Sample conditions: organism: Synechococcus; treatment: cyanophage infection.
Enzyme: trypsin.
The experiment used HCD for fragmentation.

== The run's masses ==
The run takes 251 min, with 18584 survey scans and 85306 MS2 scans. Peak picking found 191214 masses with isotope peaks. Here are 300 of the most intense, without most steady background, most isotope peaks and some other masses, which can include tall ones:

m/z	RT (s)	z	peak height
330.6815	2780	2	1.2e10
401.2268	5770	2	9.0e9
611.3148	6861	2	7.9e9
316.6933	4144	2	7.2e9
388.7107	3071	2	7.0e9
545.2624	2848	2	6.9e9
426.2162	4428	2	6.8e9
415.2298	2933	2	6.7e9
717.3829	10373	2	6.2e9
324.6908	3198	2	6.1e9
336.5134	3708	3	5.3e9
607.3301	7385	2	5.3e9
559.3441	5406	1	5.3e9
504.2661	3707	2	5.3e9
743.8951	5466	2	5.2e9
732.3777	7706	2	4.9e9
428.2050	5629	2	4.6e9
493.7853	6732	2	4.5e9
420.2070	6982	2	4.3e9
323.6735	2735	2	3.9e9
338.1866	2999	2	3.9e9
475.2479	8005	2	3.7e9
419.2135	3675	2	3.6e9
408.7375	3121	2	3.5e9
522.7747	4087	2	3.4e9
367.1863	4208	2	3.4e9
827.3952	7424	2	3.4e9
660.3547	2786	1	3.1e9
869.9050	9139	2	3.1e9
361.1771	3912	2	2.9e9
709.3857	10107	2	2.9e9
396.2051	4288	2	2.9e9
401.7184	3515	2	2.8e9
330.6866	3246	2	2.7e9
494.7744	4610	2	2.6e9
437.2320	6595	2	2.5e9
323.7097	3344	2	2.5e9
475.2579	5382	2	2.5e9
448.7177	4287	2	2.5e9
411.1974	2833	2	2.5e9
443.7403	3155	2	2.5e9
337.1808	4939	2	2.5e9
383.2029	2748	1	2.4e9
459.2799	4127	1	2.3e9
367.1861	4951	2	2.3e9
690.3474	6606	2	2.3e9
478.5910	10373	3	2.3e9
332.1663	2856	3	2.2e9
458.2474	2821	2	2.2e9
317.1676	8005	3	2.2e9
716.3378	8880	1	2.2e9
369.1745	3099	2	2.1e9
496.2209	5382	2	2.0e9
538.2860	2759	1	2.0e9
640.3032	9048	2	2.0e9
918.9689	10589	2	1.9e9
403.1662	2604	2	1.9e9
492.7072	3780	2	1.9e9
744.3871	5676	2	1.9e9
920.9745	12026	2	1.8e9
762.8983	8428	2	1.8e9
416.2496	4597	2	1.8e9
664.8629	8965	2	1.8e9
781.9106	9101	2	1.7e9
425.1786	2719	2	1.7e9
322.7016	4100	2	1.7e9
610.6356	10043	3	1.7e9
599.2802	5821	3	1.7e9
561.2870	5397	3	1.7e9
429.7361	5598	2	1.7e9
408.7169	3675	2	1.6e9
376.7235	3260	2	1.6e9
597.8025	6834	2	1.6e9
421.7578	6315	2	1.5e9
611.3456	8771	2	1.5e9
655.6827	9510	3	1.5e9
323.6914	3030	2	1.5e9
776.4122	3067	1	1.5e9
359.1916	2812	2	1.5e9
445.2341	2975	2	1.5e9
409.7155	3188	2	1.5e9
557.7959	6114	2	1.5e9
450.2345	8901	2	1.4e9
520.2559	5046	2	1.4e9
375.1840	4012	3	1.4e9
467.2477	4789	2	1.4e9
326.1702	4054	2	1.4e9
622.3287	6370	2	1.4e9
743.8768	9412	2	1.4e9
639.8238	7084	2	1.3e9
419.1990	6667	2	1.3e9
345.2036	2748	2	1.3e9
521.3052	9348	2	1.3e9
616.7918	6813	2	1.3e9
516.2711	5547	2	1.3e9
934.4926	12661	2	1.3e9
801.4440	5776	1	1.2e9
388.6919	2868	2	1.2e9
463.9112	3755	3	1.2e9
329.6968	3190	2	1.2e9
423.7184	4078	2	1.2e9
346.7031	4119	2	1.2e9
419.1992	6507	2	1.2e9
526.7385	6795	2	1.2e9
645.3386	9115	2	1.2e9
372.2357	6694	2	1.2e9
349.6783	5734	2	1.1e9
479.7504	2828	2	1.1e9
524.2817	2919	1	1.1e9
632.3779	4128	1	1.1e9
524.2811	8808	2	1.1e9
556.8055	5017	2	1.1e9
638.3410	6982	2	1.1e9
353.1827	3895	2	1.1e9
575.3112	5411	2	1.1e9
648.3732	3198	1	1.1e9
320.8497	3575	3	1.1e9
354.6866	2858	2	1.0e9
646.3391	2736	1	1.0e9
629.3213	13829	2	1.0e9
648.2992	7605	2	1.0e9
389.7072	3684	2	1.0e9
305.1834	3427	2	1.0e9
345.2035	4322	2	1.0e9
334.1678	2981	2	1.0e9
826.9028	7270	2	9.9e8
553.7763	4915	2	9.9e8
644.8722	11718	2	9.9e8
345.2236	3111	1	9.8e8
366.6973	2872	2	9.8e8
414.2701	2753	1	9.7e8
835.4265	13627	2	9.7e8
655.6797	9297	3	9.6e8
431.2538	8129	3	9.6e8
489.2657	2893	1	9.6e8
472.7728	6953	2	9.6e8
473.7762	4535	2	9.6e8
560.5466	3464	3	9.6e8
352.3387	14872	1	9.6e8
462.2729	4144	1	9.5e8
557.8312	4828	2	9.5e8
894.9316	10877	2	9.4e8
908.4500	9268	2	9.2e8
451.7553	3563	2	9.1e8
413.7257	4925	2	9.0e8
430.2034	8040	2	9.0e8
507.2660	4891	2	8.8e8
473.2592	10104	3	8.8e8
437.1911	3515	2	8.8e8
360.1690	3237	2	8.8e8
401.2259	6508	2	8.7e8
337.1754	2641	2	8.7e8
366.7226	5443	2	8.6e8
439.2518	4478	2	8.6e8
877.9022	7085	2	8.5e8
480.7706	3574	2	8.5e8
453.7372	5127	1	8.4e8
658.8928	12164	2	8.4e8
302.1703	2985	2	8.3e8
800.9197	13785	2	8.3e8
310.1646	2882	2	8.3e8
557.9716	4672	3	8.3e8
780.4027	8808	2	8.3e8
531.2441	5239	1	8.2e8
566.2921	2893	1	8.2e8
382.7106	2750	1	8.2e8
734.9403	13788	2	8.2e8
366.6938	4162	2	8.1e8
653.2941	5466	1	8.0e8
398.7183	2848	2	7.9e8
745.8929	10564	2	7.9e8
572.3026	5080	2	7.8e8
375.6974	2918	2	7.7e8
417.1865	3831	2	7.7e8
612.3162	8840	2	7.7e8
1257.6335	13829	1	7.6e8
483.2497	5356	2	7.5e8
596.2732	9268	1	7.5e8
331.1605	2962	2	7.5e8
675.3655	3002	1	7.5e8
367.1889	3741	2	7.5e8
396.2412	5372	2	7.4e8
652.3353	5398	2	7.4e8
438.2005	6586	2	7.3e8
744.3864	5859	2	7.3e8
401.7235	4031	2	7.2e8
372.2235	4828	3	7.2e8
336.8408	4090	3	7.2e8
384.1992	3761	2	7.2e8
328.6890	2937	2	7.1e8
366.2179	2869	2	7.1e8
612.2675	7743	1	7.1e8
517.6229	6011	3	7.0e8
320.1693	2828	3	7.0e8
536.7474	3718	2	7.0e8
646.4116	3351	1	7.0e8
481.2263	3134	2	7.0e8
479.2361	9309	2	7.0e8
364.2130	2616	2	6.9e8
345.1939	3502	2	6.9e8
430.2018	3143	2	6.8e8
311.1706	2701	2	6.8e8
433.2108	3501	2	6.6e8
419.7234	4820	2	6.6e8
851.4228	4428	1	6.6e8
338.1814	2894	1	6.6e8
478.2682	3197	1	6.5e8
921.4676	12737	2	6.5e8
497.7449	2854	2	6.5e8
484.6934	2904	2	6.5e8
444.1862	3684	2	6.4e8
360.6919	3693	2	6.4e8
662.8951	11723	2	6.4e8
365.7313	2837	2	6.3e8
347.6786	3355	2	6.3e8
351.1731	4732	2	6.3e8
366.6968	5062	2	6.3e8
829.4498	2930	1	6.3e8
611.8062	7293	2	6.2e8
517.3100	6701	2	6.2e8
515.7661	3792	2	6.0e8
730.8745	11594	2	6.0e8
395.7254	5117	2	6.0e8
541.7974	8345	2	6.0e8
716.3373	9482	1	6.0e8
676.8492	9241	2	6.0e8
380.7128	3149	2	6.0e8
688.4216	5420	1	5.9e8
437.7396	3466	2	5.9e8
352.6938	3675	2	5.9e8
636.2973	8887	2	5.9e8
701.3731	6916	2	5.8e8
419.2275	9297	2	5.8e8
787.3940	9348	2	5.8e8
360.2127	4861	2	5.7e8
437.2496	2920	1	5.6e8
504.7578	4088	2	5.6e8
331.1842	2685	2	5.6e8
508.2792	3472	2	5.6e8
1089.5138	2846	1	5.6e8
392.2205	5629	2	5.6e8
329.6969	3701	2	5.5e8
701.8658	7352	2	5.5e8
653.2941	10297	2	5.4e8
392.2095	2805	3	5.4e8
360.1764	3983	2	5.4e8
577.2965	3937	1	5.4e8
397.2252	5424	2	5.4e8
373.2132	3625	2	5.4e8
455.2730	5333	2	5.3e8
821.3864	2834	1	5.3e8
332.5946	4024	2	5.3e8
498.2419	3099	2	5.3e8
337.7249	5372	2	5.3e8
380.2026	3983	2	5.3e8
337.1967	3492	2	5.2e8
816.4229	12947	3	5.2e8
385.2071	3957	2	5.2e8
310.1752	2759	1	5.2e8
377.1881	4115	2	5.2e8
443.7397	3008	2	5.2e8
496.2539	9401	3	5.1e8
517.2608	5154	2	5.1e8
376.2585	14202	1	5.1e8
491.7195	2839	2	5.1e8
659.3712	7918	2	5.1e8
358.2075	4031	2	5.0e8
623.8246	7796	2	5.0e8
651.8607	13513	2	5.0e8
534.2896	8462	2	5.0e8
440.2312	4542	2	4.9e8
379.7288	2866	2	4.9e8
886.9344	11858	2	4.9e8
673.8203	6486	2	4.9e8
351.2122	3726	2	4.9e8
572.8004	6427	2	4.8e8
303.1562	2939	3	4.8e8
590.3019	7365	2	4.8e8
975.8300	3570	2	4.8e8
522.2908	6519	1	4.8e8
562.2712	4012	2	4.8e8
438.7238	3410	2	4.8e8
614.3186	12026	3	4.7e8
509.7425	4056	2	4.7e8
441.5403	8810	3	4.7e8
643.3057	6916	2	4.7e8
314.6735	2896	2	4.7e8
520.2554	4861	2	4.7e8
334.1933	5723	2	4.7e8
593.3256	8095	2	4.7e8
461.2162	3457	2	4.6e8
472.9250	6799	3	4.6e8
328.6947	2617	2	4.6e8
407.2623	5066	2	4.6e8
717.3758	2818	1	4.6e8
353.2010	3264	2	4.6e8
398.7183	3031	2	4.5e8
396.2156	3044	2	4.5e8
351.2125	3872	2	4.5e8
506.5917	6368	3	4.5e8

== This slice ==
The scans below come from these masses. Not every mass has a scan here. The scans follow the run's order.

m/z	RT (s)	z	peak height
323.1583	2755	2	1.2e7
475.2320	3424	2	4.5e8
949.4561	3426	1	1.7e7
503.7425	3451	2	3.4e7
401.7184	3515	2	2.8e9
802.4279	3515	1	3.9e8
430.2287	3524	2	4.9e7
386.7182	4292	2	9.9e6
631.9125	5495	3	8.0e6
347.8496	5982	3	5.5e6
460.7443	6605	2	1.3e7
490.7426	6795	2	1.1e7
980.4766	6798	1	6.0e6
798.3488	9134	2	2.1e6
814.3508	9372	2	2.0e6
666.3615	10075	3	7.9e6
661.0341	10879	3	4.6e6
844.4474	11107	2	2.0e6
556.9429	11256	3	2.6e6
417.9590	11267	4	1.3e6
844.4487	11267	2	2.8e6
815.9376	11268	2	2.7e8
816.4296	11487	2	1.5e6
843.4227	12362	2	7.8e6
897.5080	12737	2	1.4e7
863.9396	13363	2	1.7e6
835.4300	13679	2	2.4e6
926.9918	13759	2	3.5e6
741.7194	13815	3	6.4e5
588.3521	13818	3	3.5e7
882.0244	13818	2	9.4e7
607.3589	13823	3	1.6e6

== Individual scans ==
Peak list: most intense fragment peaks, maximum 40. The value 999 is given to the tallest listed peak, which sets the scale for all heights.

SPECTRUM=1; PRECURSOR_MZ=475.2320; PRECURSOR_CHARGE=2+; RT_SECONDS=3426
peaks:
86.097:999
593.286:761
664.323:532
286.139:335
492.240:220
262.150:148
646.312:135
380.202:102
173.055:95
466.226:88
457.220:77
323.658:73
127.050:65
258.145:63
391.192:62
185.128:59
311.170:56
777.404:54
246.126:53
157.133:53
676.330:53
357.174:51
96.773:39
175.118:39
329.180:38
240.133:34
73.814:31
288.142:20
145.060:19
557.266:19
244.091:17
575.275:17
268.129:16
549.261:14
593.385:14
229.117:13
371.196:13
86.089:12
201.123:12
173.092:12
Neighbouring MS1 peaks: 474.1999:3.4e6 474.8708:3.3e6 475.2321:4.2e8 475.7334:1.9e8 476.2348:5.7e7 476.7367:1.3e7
Peptide candidates:
- GDLATTESR 0.99
Fragment assignments: 175.118 -> y1, 262.150 -> y2, 391.192 -> y3, 492.240 -> y4, 593.286 -> y5, 664.323 -> y6, 777.404 -> y7, 173.055 -> b2, 286.139 -> b3, 357.174 -> b4, 575.275 -> y5-H2O, 288.142 -> y5-H2O(2+), 646.312 -> y6-H2O, 323.658 -> y6-H2O(2+), 380.202 -> y7-H2O(2+), 268.129 -> b3-H2O, 145.060 -> a2, 258.145 -> a3, 329.180 -> a4, 466.226 -> precursor-H2O(2+), 157.133 -> internal LA-CO, 173.092 -> internal AT, 185.128 -> internal LA, 201.123 -> internal DL-CO, 229.117 -> internal DL, 86.097 -> immonium L/I

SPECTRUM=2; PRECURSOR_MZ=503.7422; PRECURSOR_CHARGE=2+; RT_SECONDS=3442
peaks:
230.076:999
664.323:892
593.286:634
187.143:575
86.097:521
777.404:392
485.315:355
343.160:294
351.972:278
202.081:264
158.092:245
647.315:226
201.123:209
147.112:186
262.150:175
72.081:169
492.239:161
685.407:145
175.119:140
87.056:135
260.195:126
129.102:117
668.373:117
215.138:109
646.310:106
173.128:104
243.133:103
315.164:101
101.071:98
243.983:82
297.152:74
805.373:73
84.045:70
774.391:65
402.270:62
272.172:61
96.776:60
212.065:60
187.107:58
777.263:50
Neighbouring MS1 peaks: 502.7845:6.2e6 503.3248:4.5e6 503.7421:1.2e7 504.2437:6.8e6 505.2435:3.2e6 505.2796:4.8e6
Relative to scan 1, the neutral mass is about 57.02 Da heavier. The peaks in common include that scan's y1, y2, y4, y5, y6 and y7. Shifted by that mass: that scan's b2 to 230.076, b3 to 343.160.
Peptide candidates:
- [Carbamidomethyl]-GDLATTESR 0.65
- GD[Carbamidomethyl]LATTESR 0.10
Localization is not certain.
Fragment assignments (top candidate): 175.119 -> y1, 262.150 -> y2, 492.239 -> y4, 593.286 -> y5, 664.323 -> y6, 777.404 -> y7, 230.076 -> b2, 343.160 -> b3, 158.092 -> y1-NH3, 646.310 -> y6-H2O, 212.065 -> b2-H2O, 87.056 -> a1, 202.081 -> a2, 315.164 -> a3, 84.045 -> immonium E-H2O, 86.097 -> immonium L/I

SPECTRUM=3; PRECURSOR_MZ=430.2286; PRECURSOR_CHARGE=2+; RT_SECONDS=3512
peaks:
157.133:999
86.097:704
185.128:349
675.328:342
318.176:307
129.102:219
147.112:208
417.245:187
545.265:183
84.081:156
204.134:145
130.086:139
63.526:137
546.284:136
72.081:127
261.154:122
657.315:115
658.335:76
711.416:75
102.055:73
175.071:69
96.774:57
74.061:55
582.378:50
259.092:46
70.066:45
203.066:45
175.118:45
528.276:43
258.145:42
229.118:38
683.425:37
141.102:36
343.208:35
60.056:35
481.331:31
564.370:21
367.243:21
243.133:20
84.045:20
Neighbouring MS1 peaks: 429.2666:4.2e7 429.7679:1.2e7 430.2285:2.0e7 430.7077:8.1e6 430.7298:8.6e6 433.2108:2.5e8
Peptide candidates: unassigned

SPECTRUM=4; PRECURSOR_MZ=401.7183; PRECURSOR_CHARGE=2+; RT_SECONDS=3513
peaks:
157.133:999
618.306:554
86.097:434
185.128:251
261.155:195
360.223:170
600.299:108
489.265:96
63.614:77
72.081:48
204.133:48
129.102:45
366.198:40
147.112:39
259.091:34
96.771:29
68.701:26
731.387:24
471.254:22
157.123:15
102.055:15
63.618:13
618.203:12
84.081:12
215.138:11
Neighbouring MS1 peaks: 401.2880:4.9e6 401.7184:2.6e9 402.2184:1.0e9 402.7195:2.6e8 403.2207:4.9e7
Peptide candidates:
- AIEEVGGK 0.99
Fragment assignments: 147.112 -> y1, 204.133 -> y2, 261.155 -> y3, 360.223 -> y4, 489.265 -> y5, 618.306 -> y6, 731.387 -> y7, 366.198 -> y7(2+), 185.128 -> b2, 129.102 -> y1-H2O, 471.254 -> y5-H2O, 600.299 -> y6-H2O, 157.133 -> a2, 259.091 -> internal EE, 72.081 -> immonium V, 84.081 -> immonium K-NH3, 86.097 -> immonium L/I, 102.055 -> immonium E

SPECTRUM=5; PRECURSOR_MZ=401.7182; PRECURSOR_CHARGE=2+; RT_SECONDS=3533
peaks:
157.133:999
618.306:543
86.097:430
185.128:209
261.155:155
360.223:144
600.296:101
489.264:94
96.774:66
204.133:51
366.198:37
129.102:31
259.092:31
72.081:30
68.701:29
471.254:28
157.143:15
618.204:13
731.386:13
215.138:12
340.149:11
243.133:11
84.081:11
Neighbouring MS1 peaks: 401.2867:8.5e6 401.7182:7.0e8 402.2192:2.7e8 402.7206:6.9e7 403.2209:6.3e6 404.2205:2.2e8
Same precursor as scan 4 and at about the same time. Shared peaks include that scan's b2, y2, y3, y4, y5, y6, y7 and y7(2+).
Peptide candidates:
- AIEEVGGK 0.99
Fragment assignments: 204.133 -> y2, 261.155 -> y3, 360.223 -> y4, 489.264 -> y5, 618.306 -> y6, 731.386 -> y7, 366.198 -> y7(2+), 185.128 -> b2, 129.102 -> y1-H2O, 471.254 -> y5-H2O, 600.296 -> y6-H2O, 157.133 -> a2, 215.138 -> internal IE-CO, 243.133 -> internal IE, 259.092 -> internal EE, 72.081 -> immonium V, 84.081 -> immonium K-NH3, 86.097 -> immonium L/I

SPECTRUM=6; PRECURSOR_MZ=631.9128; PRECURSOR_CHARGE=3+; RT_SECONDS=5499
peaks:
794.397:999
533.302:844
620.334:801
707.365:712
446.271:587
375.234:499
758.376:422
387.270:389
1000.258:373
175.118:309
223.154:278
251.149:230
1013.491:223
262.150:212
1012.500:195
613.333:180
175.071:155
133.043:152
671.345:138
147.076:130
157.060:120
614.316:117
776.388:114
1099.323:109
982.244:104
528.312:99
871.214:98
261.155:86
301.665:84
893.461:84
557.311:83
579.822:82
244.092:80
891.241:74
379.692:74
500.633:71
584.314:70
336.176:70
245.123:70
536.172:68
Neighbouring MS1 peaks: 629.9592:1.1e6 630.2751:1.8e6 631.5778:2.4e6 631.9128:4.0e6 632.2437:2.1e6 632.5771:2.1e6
Peptide candidates: none found

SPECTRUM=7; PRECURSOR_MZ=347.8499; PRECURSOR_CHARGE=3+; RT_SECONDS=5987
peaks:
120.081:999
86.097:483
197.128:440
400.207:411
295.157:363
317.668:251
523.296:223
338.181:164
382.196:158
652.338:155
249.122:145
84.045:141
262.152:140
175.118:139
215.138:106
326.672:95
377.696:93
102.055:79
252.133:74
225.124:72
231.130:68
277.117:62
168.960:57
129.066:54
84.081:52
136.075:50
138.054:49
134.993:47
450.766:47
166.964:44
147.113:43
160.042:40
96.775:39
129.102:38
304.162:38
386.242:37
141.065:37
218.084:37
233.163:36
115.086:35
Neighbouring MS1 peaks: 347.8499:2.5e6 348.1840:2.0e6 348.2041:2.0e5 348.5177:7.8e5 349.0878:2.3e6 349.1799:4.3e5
Peptide candidates:
- ELFEK[Carbamidomethyl]YR 0.90
Fragment assignments: 175.118 -> y1, 338.181 -> y2, 523.296 -> y3, 262.152 -> y3(2+), 652.338 -> y4, 326.672 -> y4(2+), 400.207 -> y5(2+), 317.668 -> y4-H2O(2+), 225.124 -> b2-H2O, 102.055 -> a1, 215.138 -> a2, 249.122 -> internal FE-CO, 277.117 -> internal FE, 84.045 -> immonium E-H2O, 86.097 -> immonium L/I, 120.081 -> immonium F, 136.075 -> immonium Y

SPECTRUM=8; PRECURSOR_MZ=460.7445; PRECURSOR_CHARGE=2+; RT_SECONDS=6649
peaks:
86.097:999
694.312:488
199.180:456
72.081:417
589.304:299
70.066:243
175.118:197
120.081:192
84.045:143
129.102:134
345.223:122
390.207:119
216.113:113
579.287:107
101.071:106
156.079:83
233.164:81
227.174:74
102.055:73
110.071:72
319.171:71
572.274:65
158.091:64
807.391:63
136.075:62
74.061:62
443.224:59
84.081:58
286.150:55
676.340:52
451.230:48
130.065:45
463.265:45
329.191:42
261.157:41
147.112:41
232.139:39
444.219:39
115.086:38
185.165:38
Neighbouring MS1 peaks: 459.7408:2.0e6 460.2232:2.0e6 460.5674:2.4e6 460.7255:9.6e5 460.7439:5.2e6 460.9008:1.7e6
Peptide candidates:
- LIDQFER 0.99
Fragment assignments: 175.118 -> y1, 451.230 -> y3, 579.287 -> y4, 694.312 -> y5, 807.391 -> y6, 227.174 -> b2, 158.091 -> y1-NH3, 286.150 -> y2-H2O, 199.180 -> a2, 84.045 -> immonium E-H2O, 86.097 -> immonium L/I, 101.071 -> immonium Q, 102.055 -> immonium E, 120.081 -> immonium F

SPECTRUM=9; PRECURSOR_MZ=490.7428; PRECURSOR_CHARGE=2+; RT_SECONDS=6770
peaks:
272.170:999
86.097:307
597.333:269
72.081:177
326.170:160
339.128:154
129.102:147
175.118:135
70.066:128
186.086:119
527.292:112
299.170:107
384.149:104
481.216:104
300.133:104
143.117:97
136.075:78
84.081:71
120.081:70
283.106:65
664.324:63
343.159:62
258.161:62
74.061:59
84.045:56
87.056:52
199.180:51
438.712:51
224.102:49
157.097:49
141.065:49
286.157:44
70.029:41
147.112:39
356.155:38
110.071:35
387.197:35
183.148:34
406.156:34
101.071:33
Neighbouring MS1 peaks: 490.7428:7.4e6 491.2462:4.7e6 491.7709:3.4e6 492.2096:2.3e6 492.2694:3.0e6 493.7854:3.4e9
Peptide candidates:
- [Gln->pyro-Glu]-QSANPLDPR 0.98
Fragment assignments: 175.118 -> y1, 272.170 -> y2, 387.197 -> y3, 597.333 -> y5, 299.170 -> y5(2+), 384.149 -> b4, 84.045 -> a1, 356.155 -> a4, 186.086 -> internal AN, 326.170 -> internal PLD, 70.066 -> immonium P, 86.097 -> immonium L/I, 87.056 -> immonium N, 101.071 -> immonium Q

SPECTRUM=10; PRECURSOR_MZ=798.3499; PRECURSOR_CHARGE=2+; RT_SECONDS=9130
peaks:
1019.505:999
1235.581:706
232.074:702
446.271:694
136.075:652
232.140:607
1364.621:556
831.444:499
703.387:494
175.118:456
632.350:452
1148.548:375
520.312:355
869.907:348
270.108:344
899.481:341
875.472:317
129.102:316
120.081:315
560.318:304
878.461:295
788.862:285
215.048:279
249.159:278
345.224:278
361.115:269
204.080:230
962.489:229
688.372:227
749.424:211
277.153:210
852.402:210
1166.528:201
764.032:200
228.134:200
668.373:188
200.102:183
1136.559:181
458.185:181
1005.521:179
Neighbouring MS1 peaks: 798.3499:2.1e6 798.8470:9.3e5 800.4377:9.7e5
Peptide candidates:
- AC[Carbamidomethyl]ESEGMQAWTIGR 0.99
Fragment assignments: 175.118 -> y1, 232.140 -> y2, 345.224 -> y3, 446.271 -> y4, 632.350 -> y5, 703.387 -> y6, 831.444 -> y7, 962.489 -> y8, 1019.505 -> y9, 1148.548 -> y10, 1235.581 -> y11, 1364.621 -> y12, 232.074 -> b2, 361.115 -> b3, 204.080 -> a2, 200.102 -> internal QA

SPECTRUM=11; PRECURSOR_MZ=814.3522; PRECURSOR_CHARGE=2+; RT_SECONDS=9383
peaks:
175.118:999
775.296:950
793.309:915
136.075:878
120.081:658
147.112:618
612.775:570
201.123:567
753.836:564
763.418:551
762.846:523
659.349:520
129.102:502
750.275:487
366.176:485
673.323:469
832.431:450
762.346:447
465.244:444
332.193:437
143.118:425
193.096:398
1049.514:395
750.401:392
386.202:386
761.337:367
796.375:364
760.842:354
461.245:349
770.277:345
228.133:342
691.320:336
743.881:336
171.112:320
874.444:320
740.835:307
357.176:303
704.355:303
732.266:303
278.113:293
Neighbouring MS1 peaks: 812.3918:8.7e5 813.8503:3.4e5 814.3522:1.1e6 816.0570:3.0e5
Peptide candidates: no peptide assigned

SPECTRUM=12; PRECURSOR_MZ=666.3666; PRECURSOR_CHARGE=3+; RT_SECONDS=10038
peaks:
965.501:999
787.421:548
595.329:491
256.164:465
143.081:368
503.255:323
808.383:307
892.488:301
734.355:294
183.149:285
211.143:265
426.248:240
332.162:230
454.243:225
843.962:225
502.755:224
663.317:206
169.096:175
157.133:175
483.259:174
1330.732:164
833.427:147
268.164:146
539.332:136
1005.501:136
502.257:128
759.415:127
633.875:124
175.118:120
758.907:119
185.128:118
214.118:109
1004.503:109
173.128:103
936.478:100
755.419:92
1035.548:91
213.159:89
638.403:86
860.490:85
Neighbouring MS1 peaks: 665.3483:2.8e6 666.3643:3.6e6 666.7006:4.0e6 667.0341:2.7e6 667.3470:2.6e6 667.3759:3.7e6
Peptide candidates:
- AAAPLGWPVVVKPVM[Oxidation]SSSGK 0.90
Fragment assignments: 808.383 -> y8, 936.478 -> y9, 1035.548 -> y10, 1330.732 -> y13, 758.907 -> y14(2+), 787.421 -> y15(2+), 843.962 -> y16(2+), 892.488 -> y17(2+), 595.329 -> y17(3+), 143.081 -> b2, 214.118 -> b3, 755.419 -> y15-CH4SO(2+), 860.490 -> y17-CH4SO(2+), 268.164 -> internal PLG, 454.243 -> internal PLGW, 759.415 -> y14(2+) 13C

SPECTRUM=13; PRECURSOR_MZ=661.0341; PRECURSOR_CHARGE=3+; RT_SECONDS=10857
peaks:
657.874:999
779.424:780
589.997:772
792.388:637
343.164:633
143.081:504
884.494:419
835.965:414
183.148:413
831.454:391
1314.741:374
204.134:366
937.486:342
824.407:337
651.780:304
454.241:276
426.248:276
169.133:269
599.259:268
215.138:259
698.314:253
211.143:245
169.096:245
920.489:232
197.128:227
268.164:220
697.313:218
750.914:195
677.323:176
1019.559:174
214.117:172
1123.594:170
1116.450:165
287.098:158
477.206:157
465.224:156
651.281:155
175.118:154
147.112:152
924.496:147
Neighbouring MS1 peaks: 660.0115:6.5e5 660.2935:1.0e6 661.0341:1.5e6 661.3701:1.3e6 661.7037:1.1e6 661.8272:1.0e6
Relative to scan 12, this peptide measures about 16.00 Da lighter. The peaks in common include scan 12's b2 and b3. Moved by the same mass, divided by the ion's charge: scan 12's y8 to 792.388, y9 to 920.489, y10 to 1019.559, y13 to 1314.741, y14(2+) to 750.914.
Peptide candidates:
- AAAPLGWPVVVKPVMSSSGK 0.99
Fragment assignments: 147.112 -> y1, 204.134 -> y2, 465.224 -> y5, 792.388 -> y8, 920.489 -> y9, 1019.559 -> y10, 1314.741 -> y13, 657.874 -> y13(2+), 750.914 -> y14(2+), 779.424 -> y15(2+), 835.965 -> y16(2+), 884.494 -> y17(2+), 589.997 -> y17(3+), 143.081 -> b2, 214.117 -> b3, 677.323 -> y7-H2O, 169.096 -> internal AP, 169.133 -> internal PV-CO, 183.148 -> internal PL-CO, 197.128 -> internal PV, 211.143 -> internal PL, 268.164 -> internal PLG, 454.241 -> internal PLGW

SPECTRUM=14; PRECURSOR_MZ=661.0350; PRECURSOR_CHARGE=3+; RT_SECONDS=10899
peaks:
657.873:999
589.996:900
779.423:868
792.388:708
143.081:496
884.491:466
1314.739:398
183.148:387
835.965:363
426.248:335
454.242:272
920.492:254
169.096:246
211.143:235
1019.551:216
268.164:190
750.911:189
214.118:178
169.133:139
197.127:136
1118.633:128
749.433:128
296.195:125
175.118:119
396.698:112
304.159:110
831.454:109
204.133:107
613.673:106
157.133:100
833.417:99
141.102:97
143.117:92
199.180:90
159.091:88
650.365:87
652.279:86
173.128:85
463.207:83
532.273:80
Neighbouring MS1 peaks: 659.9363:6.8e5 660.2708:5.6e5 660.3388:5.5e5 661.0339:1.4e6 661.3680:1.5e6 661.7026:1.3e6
The same precursor as scan 13. The peaks in common include scan 13's y10, y13, y13(2+), y14(2+), y15(2+), y16(2+), y17(2+) and y17(3+).
Peptide candidates:
- AAAPLGWPVVVKPVMSSSGK 0.99
Fragment assignments: 204.133 -> y2, 792.388 -> y8, 396.698 -> y8(2+), 920.492 -> y9, 1019.551 -> y10, 1314.739 -> y13, 657.873 -> y13(2+), 750.911 -> y14(2+), 779.423 -> y15(2+), 835.965 -> y16(2+), 884.491 -> y17(2+), 589.996 -> y17(3+), 613.673 -> y18(3+), 143.081 -> b2, 214.118 -> b3, 141.102 -> internal AP-CO, 169.096 -> internal AP, 169.133 -> internal PV-CO, 183.148 -> internal PL-CO, 197.127 -> internal PV, 211.143 -> internal PL, 268.164 -> internal PLG, 296.195 -> internal PVV, 454.242 -> internal PLGW, 650.365 -> internal PLGWPV, 159.091 -> immonium W

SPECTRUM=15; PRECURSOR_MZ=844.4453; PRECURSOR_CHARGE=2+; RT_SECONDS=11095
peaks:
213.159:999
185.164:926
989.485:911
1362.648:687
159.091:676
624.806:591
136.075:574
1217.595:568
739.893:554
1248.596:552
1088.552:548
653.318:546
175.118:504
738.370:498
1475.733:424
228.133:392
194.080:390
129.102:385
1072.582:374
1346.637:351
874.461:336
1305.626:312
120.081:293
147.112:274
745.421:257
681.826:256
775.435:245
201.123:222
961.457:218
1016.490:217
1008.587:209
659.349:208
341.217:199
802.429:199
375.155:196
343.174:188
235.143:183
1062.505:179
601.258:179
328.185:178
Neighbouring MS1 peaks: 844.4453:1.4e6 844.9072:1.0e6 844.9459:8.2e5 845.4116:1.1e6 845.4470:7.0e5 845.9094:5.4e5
Peptide candidates:
- IVLGGPYE[Carbamidomethyl]NVDDVLK 0.35
Fragment assignments: 147.112 -> y1, 802.429 -> y7, 1248.596 -> y10, 624.806 -> y10(2+), 1305.626 -> y11, 653.318 -> y11(2+), 1362.648 -> y12, 681.826 -> y12(2+), 1475.733 -> y13, 738.370 -> y13(2+), 213.159 -> b2, 129.102 -> y1-H2O, 185.164 -> a2, 228.133 -> internal LGG, 328.185 -> internal DVL, 136.075 -> immonium Y

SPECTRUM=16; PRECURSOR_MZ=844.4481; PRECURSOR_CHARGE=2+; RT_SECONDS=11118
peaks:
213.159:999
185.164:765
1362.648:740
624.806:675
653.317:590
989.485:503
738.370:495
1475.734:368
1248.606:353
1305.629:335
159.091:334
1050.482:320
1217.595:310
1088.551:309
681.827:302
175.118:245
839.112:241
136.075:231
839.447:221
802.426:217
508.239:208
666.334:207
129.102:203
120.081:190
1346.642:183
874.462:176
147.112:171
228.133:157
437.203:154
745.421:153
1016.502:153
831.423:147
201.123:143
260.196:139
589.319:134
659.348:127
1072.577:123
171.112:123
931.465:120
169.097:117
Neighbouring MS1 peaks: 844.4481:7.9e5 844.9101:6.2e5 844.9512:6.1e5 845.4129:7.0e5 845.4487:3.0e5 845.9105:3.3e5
Peptide candidates:
- IVLGGPYE[Carbamidomethyl]NVDDVLK 0.30
Fragment assignments: 147.112 -> y1, 260.196 -> y2, 589.319 -> y5, 802.426 -> y7, 1248.606 -> y10, 624.806 -> y10(2+), 1305.629 -> y11, 653.317 -> y11(2+), 1362.648 -> y12, 681.827 -> y12(2+), 1475.734 -> y13, 738.370 -> y13(2+), 213.159 -> b2, 129.102 -> y1-H2O, 185.164 -> a2, 171.112 -> internal LG, 228.133 -> internal LGG, 136.075 -> immonium Y

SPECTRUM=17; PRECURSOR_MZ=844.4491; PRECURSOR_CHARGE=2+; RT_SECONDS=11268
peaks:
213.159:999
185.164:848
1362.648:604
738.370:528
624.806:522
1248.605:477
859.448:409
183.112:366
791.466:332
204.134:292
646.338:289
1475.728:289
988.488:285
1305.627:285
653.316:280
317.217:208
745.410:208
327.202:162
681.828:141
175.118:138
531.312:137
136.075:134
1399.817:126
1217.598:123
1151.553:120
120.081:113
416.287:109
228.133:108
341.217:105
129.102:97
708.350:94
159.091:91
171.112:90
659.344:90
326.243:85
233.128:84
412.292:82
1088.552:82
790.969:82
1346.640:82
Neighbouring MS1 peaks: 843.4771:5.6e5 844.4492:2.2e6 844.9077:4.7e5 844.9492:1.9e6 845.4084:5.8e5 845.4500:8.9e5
Peptide candidates: no peptide assigned

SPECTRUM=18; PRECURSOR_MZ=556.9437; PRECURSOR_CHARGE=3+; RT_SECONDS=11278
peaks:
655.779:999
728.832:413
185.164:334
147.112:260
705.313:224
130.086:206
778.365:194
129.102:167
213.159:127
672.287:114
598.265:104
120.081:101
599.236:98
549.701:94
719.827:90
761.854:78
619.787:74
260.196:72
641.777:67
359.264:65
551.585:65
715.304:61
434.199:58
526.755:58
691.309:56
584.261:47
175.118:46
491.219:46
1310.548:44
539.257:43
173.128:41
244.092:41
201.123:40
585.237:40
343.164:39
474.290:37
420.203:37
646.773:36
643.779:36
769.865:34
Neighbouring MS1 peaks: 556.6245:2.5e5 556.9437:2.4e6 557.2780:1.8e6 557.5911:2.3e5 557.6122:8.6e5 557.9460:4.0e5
Peptide candidates:
- IVLGGPYENVDDVLK + a calcium ion in place of two protons (+37.947 Da) (site open) 0.90
Fragment assignments: 147.112 -> y1, 260.196 -> y2, 359.264 -> y3, 474.290 -> y4, 643.779 -> y11(2+), 672.287 -> y12(2+), 728.832 -> y13(2+), 778.365 -> y14(2+), 213.159 -> b2, 1310.548 -> b12, 129.102 -> y1-H2O, 130.086 -> y1-NH3, 719.827 -> y13-H2O(2+), 185.164 -> a2

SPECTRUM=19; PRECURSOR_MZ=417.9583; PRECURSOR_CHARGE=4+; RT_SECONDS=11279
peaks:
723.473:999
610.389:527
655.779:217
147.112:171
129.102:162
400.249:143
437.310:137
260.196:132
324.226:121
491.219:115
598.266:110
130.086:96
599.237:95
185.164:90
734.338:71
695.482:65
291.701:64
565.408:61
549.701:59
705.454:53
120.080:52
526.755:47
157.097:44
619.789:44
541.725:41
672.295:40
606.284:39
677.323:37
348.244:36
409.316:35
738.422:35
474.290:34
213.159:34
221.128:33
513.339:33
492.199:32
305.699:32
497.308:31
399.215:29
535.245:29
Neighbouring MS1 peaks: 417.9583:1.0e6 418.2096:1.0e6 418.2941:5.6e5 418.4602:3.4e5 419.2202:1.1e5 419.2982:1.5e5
Peptide candidates:
- IVLGGPYENVDDVLK with a calcium ion in place of two protons (+37.947 Da); the site is not settled 0.40
Fragment assignments: 147.112 -> y1, 260.196 -> y2, 474.290 -> y4, 672.295 -> y12(2+), 213.159 -> b2, 129.102 -> y1-H2O, 130.086 -> y1-NH3, 185.164 -> a2

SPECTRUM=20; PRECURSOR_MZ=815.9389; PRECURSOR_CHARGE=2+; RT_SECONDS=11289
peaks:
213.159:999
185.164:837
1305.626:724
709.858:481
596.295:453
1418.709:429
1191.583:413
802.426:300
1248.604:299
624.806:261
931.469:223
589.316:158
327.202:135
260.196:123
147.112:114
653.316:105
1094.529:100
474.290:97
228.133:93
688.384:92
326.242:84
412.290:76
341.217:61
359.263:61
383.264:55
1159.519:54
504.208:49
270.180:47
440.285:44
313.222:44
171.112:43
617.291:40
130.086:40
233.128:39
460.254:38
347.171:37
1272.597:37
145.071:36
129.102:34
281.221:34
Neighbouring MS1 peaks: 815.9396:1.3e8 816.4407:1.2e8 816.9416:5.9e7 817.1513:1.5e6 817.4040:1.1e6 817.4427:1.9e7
Against scan 18, this peptide measures about 37.95 Da lighter. Recurring here: that scan's b2, y1, y2, y3 and y4. Moved by the same mass, divided by the ion's charge: that scan's b12 to 1272.597, y11(2+) to 624.806, y12(2+) to 653.316, y13(2+) to 709.858.
Peptide candidates:
- IVLGGPYENVDDVLK 0.99
Fragment assignments: 147.112 -> y1, 260.196 -> y2, 359.263 -> y3, 474.290 -> y4, 589.316 -> y5, 688.384 -> y6, 802.426 -> y7, 931.469 -> y8, 1094.529 -> y9, 1191.583 -> y10, 596.295 -> y10(2+), 1248.604 -> y11, 624.806 -> y11(2+), 1305.626 -> y12, 653.316 -> y12(2+), 1418.709 -> y13, 709.858 -> y13(2+), 213.159 -> b2, 326.242 -> b3, 383.264 -> b4, 440.285 -> b5, 1272.597 -> b12, 129.102 -> y1-H2O, 130.086 -> y1-NH3, 185.164 -> a2, 412.290 -> a5, 171.112 -> internal LG, 228.133 -> internal LGG, 270.180 -> internal VLG, 327.202 -> internal VLGG, 504.208 -> internal PYEN

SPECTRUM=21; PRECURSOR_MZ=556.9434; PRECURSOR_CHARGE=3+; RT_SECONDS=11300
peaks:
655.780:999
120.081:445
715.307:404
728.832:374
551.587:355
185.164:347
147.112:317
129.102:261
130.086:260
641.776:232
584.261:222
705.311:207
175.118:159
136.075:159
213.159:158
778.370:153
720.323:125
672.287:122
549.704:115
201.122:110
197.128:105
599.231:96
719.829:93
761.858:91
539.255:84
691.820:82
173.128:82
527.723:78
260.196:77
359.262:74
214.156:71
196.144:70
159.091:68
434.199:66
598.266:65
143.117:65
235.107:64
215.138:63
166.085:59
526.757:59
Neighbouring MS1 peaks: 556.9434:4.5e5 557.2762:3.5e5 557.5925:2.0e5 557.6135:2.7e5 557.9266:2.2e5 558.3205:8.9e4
Peptide candidates:
- IVLGGPYENVDDVLK with a calcium ion in place of two protons (+37.947 Da); the site is not settled 0.40
Fragment assignments: 147.112 -> y1, 260.196 -> y2, 359.262 -> y3, 672.287 -> y12(2+), 728.832 -> y13(2+), 778.370 -> y14(2+), 213.159 -> b2, 129.102 -> y1-H2O, 130.086 -> y1-NH3, 719.829 -> y13-H2O(2+), 720.323 -> y13-NH3(2+), 185.164 -> a2, 136.075 -> immonium Y

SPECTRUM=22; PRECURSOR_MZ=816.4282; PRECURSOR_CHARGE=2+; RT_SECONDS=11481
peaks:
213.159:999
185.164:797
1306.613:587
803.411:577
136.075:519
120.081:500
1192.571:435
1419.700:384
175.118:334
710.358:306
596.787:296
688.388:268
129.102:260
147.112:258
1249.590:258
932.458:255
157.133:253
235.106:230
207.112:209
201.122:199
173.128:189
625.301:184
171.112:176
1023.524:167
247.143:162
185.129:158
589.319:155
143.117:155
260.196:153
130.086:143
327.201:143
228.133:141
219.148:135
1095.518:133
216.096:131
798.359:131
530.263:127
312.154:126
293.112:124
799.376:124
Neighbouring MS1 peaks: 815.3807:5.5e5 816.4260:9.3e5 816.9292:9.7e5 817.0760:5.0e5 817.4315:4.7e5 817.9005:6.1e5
Against scan 20, this peptide measures about 0.98 Da heavier. Shared peaks include scan 20's b2, y1, y2, y5 and y6. Moved by the same mass, divided by the ion's charge: scan 20's y7 to 803.411, y8 to 932.458, y9 to 1095.518, y10 to 1192.571, y10(2+) to 596.787.
Peptide candidates:
- IVLGGPYEN[Deamidated]VDDVLK 0.99
Fragment assignments: 147.112 -> y1, 260.196 -> y2, 589.319 -> y5, 688.388 -> y6, 803.411 -> y7, 932.458 -> y8, 1095.518 -> y9, 1192.571 -> y10, 596.787 -> y10(2+), 1249.590 -> y11, 625.301 -> y11(2+), 1306.613 -> y12, 1419.700 -> y13, 710.358 -> y13(2+), 213.159 -> b2, 129.102 -> y1-H2O, 130.086 -> y1-NH3, 185.164 -> a2, 143.117 -> internal LG-CO, 171.112 -> internal LG, 228.133 -> internal LGG, 293.112 -> internal YE, 327.201 -> internal VLGG, 136.075 -> immonium Y

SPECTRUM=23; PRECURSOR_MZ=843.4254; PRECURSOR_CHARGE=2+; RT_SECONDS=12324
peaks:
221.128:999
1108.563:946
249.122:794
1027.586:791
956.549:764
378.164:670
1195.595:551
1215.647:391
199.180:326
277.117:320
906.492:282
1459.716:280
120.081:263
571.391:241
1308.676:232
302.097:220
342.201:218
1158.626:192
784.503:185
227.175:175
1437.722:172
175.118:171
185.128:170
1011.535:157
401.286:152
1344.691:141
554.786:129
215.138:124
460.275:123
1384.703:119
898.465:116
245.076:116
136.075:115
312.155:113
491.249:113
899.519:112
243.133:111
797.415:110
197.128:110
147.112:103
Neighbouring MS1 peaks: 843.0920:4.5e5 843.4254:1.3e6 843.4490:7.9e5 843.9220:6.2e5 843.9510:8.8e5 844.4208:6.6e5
Peptide candidates:
- TFELSPSW[Oxidation]YVEALK 0.60
- TFELSP[Oxidation]SWYVEALK 0.10
Localization is not certain.
Fragment assignments (top candidate): 147.112 -> y1, 460.275 -> y4, 1108.563 -> y9, 554.786 -> y9(2+), 1195.595 -> y10, 1308.676 -> y11, 1437.722 -> y12, 249.122 -> b2, 378.164 -> b3, 491.249 -> b4, 221.128 -> a2, 185.128 -> internal AL, 215.138 -> internal EL-CO, 243.133 -> internal EL, 277.117 -> internal FE, 120.081 -> immonium F, 136.075 -> immonium Y

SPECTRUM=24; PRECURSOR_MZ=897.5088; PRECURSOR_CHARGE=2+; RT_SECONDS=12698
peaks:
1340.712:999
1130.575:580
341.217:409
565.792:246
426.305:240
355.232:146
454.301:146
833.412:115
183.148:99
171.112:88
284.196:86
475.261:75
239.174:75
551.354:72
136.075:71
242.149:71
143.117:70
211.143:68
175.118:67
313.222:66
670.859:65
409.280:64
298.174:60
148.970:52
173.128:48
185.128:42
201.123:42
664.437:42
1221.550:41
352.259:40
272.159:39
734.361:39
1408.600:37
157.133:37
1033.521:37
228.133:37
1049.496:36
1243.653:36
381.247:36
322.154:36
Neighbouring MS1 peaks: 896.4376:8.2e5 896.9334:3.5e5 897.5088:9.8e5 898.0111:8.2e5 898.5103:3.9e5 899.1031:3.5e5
Peptide candidates:
- AVLGLPIPSITAADAAASR 0.99
Fragment assignments: 175.118 -> y1, 475.261 -> y5, 833.412 -> y9, 1033.521 -> y11, 1130.575 -> y12, 565.792 -> y12(2+), 1243.653 -> y13, 1340.712 -> y14, 670.859 -> y14(2+), 171.112 -> b2, 284.196 -> b3, 341.217 -> b4, 454.301 -> b5, 551.354 -> b6, 664.437 -> b7, 143.117 -> a2, 313.222 -> a4, 426.305 -> a5, 173.128 -> internal SI-CO, 183.148 -> internal LP-CO, 201.123 -> internal SI, 211.143 -> internal LP, 298.174 -> internal IPS, 381.247 -> internal LGLP

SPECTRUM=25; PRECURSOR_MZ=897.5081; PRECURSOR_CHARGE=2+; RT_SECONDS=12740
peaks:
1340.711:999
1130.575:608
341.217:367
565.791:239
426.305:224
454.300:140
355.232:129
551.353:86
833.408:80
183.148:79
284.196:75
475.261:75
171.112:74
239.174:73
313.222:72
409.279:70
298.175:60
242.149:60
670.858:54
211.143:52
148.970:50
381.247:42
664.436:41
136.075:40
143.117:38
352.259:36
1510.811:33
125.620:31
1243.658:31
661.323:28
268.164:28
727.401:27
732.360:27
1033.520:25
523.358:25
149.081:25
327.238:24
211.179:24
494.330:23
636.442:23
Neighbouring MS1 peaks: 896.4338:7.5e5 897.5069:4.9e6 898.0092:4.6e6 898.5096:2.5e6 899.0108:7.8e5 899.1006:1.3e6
Same precursor as scan 24. Shared peaks include that scan's y5, y9, y11, y12, y12(2+), y13, y14 and y14(2+).
Peptide candidates:
- AVLGLPIPSITAADAAASR 0.99
Fragment assignments: 475.261 -> y5, 661.323 -> y7, 732.360 -> y8, 833.408 -> y9, 1033.520 -> y11, 1130.575 -> y12, 565.791 -> y12(2+), 1243.658 -> y13, 1340.711 -> y14, 670.858 -> y14(2+), 727.401 -> y15(2+), 1510.811 -> y16, 171.112 -> b2, 284.196 -> b3, 341.217 -> b4, 454.300 -> b5, 551.353 -> b6, 664.436 -> b7, 143.117 -> a2, 313.222 -> a4, 426.305 -> a5, 523.358 -> a6, 636.442 -> a7, 183.148 -> internal LP-CO, 211.143 -> internal LP, 268.164 -> internal GLP, 298.175 -> internal IPS, 381.247 -> internal LGLP

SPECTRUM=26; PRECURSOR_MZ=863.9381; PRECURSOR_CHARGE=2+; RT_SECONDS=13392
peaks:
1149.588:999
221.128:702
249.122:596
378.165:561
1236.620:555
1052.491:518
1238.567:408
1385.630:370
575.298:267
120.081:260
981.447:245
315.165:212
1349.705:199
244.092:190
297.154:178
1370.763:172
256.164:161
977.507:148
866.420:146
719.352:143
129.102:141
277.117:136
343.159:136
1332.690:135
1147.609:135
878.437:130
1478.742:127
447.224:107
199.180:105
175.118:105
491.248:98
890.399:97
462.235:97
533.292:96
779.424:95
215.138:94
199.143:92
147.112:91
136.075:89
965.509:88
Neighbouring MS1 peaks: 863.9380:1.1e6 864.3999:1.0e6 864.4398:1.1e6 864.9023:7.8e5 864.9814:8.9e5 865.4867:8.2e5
Peptide candidates:
- TFELSPSWYVE[Carbamidomethyl]ALK 0.70
Fragment assignments: 147.112 -> y1, 779.424 -> y6, 965.509 -> y7, 1149.588 -> y9, 575.298 -> y9(2+), 1236.620 -> y10, 1349.705 -> y11, 1478.742 -> y12, 249.122 -> b2, 378.165 -> b3, 491.248 -> b4, 129.102 -> y1-H2O, 221.128 -> a2, 277.117 -> internal FE, 120.081 -> immonium F, 136.075 -> immonium Y

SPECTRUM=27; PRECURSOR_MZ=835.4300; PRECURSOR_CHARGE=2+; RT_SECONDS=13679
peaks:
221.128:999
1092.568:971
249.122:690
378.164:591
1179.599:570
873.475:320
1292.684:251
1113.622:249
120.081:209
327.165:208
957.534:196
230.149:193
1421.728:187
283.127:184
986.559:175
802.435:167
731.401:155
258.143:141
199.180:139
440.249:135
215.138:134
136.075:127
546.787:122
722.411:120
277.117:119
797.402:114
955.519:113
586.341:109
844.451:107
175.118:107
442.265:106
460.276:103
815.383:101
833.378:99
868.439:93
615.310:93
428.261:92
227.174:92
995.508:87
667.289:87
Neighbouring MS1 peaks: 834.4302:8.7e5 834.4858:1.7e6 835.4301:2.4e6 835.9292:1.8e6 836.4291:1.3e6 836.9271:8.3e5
Peptide candidates:
- TFELSPSWYVEALK 0.90
Fragment assignments: 460.276 -> y4, 722.411 -> y6, 995.508 -> y8, 1092.568 -> y9, 546.787 -> y9(2+), 1179.599 -> y10, 1292.684 -> y11, 1421.728 -> y12, 249.122 -> b2, 378.164 -> b3, 442.265 -> y4-H2O, 221.128 -> a2, 277.117 -> internal FE, 120.081 -> immonium F, 136.075 -> immonium Y

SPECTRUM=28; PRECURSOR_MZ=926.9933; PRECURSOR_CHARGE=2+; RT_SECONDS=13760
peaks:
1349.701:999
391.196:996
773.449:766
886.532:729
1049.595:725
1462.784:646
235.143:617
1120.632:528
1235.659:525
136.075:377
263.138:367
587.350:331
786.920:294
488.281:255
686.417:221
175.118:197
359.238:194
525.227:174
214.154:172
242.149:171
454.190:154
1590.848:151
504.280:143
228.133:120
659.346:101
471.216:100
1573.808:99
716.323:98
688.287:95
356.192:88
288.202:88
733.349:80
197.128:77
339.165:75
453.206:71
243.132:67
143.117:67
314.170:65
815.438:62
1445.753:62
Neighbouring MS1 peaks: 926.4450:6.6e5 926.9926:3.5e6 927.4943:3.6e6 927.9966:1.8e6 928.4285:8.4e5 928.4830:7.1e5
Peptide candidates:
- YVQLNDAYLSVVEALR 0.99
Fragment assignments: 175.118 -> y1, 288.202 -> y2, 359.238 -> y3, 488.281 -> y4, 587.350 -> y5, 686.417 -> y6, 773.449 -> y7, 886.532 -> y8, 1049.595 -> y9, 1120.632 -> y10, 1235.659 -> y11, 1349.701 -> y12, 1462.784 -> y13, 1590.848 -> y14, 263.138 -> b2, 391.196 -> b3, 504.280 -> b4, 733.349 -> b6, 1445.753 -> y13-NH3, 1573.808 -> y14-NH3, 786.920 -> y14-H2O(2+), 716.323 -> b6-NH3, 235.143 -> a2, 214.154 -> internal QL-CO, 228.133 -> internal VQ, 242.149 -> internal QL, 314.170 -> internal EAL, 356.192 -> internal QLN, 471.216 -> internal QLND, 136.075 -> immonium Y

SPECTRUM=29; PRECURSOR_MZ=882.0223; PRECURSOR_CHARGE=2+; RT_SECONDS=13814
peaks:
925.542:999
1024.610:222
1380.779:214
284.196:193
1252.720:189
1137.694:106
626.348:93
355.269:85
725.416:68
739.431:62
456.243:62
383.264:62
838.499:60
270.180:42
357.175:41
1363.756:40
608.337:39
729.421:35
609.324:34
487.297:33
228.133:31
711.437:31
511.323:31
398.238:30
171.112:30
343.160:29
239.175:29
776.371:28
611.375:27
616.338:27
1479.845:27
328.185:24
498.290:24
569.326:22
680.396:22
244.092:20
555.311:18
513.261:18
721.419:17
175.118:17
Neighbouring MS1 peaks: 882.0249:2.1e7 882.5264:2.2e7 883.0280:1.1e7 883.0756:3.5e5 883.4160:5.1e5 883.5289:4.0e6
Peptide candidates:
- IGLVQDLVPVLEQIAR 0.99
Fragment assignments: 175.118 -> y1, 487.297 -> y4, 616.338 -> y5, 729.421 -> y6, 925.542 -> y8, 1024.610 -> y9, 1137.694 -> y10, 1252.720 -> y11, 1380.779 -> y12, 1479.845 -> y13, 171.112 -> b2, 284.196 -> b3, 383.264 -> b4, 511.323 -> b5, 626.348 -> b6, 739.431 -> b7, 838.499 -> b8, 1363.756 -> y12-NH3, 608.337 -> b6-H2O, 609.324 -> b6-NH3, 721.419 -> b7-H2O, 355.269 -> a4, 711.437 -> a7, 228.133 -> internal VQ, 244.092 -> internal QD, 270.180 -> internal GLV, 328.185 -> internal DLV, 343.160 -> internal VQD, 357.175 -> internal QDL, 398.238 -> internal GLVQ, 456.243 -> internal LVQD, 680.396 -> internal PVLEQI

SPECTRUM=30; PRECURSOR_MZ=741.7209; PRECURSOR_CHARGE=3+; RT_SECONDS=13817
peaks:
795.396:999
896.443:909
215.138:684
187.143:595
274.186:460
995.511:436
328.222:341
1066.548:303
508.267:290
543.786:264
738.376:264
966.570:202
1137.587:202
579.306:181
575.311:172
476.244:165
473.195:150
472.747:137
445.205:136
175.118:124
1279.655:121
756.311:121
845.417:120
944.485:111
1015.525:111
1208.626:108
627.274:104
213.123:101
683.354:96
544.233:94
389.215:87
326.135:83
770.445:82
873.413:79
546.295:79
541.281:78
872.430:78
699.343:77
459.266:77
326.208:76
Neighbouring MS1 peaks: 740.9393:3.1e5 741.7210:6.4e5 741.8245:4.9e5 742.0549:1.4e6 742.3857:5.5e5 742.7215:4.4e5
Peptide candidates:
- TLLMSPAMVAAAAVTGYVSDVR 0.99
Fragment assignments: 175.118 -> y1, 274.186 -> y2, 389.215 -> y3, 476.244 -> y4, 575.311 -> y5, 738.376 -> y6, 795.396 -> y7, 896.443 -> y8, 995.511 -> y9, 1066.548 -> y10, 1137.587 -> y11, 1208.626 -> y12, 1279.655 -> y13, 215.138 -> b2, 328.222 -> b3, 459.266 -> b4, 546.295 -> b5, 845.417 -> b8, 944.485 -> b9, 1015.525 -> b10, 187.143 -> a2, 541.281 -> internal PAMVAA

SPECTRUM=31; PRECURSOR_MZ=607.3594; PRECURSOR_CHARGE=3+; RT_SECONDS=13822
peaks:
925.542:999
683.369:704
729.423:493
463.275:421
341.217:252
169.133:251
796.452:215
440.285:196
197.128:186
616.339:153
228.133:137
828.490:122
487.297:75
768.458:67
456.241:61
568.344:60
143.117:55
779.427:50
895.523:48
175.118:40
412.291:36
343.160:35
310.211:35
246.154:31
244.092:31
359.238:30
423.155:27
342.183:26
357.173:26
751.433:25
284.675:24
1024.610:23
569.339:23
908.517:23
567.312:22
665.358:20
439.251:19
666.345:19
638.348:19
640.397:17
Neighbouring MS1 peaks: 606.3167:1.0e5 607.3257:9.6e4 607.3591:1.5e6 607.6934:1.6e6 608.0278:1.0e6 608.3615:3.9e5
Against scan 29, this peptide measures about 57.03 Da heavier. Recurring here: that scan's y1, y4, y5, y6, y8 and y9. Moved by the same mass: that scan's b2 to 228.133, b3 to 341.217, b4 to 440.285, b5 to 568.344, b6 to 683.369.
Peptide candidates:
- [Carbamidomethyl]-IGLVQDLVPVLEQIAR 0.70
Fragment assignments: 175.118 -> y1, 246.154 -> y2, 359.238 -> y3, 487.297 -> y4, 616.339 -> y5, 729.423 -> y6, 828.490 -> y7, 925.542 -> y8, 463.275 -> y8(2+), 1024.610 -> y9, 228.133 -> b2, 341.217 -> b3, 440.285 -> b4, 568.344 -> b5, 683.369 -> b6, 796.452 -> b7, 895.523 -> b8, 908.517 -> y8-NH3, 665.358 -> b6-H2O, 666.345 -> b6-NH3, 779.427 -> b7-NH3, 143.117 -> a1, 412.291 -> a4, 768.458 -> a7, 169.133 -> internal VP-CO, 197.128 -> internal VP, 244.092 -> internal QD, 310.211 -> internal LVP, 343.160 -> internal VQD, 357.173 -> internal QDL, 439.251 -> internal PVLE, 456.241 -> internal LVQD, 567.312 -> internal PVLEQ

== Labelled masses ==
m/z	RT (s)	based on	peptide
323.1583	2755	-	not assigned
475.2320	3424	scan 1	GDLATTESR
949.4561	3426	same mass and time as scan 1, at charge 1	GDLATTESR
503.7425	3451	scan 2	[Carbamidomethyl]-GDLATTESR (uncertain)
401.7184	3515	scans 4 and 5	AIEEVGGK
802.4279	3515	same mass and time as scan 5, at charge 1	AIEEVGGK
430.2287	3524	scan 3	not assigned
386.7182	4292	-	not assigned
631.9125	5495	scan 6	not assigned
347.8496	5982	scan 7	ELFEK[Carbamidomethyl]YR
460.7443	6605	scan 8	LIDQFER
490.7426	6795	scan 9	[Gln->pyro-Glu]-QSANPLDPR
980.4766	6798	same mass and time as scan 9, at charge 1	[Gln->pyro-Glu]-QSANPLDPR
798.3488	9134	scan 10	AC[Carbamidomethyl]ESEGMQAWTIGR
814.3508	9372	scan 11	not assigned
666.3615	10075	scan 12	AAAPLGWPVVVKPVM[Oxidation]SSSGK
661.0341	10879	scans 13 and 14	AAAPLGWPVVVKPVMSSSGK
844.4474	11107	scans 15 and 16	IVLGGPYE[Carbamidomethyl]NVDDVLK (only a guess)
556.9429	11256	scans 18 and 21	IVLGGPYENVDDVLK and a calcium ion in place of two protons (+37.947 Da), position not fixed by the fragments
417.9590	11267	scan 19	IVLGGPYENVDDVLK with a calcium ion in place of two protons (+37.947 Da); the site is not settled (only a guess)
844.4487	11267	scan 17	not assigned
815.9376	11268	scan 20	IVLGGPYENVDDVLK
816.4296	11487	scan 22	IVLGGPYEN[Deamidated]VDDVLK
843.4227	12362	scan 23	TFELSPSW[Oxidation]YVEALK (uncertain)
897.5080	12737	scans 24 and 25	AVLGLPIPSITAADAAASR
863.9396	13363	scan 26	TFELSPSWYVE[Carbamidomethyl]ALK (uncertain)
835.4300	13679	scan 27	TFELSPSWYVEALK
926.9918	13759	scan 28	YVQLNDAYLSVVEALR
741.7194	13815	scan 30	TLLMSPAMVAAAAVTGYVSDVR
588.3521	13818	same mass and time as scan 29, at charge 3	IGLVQDLVPVLEQIAR
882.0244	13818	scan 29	IGLVQDLVPVLEQIAR
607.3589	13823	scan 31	[Carbamidomethyl]-IGLVQDLVPVLEQIAR (uncertain)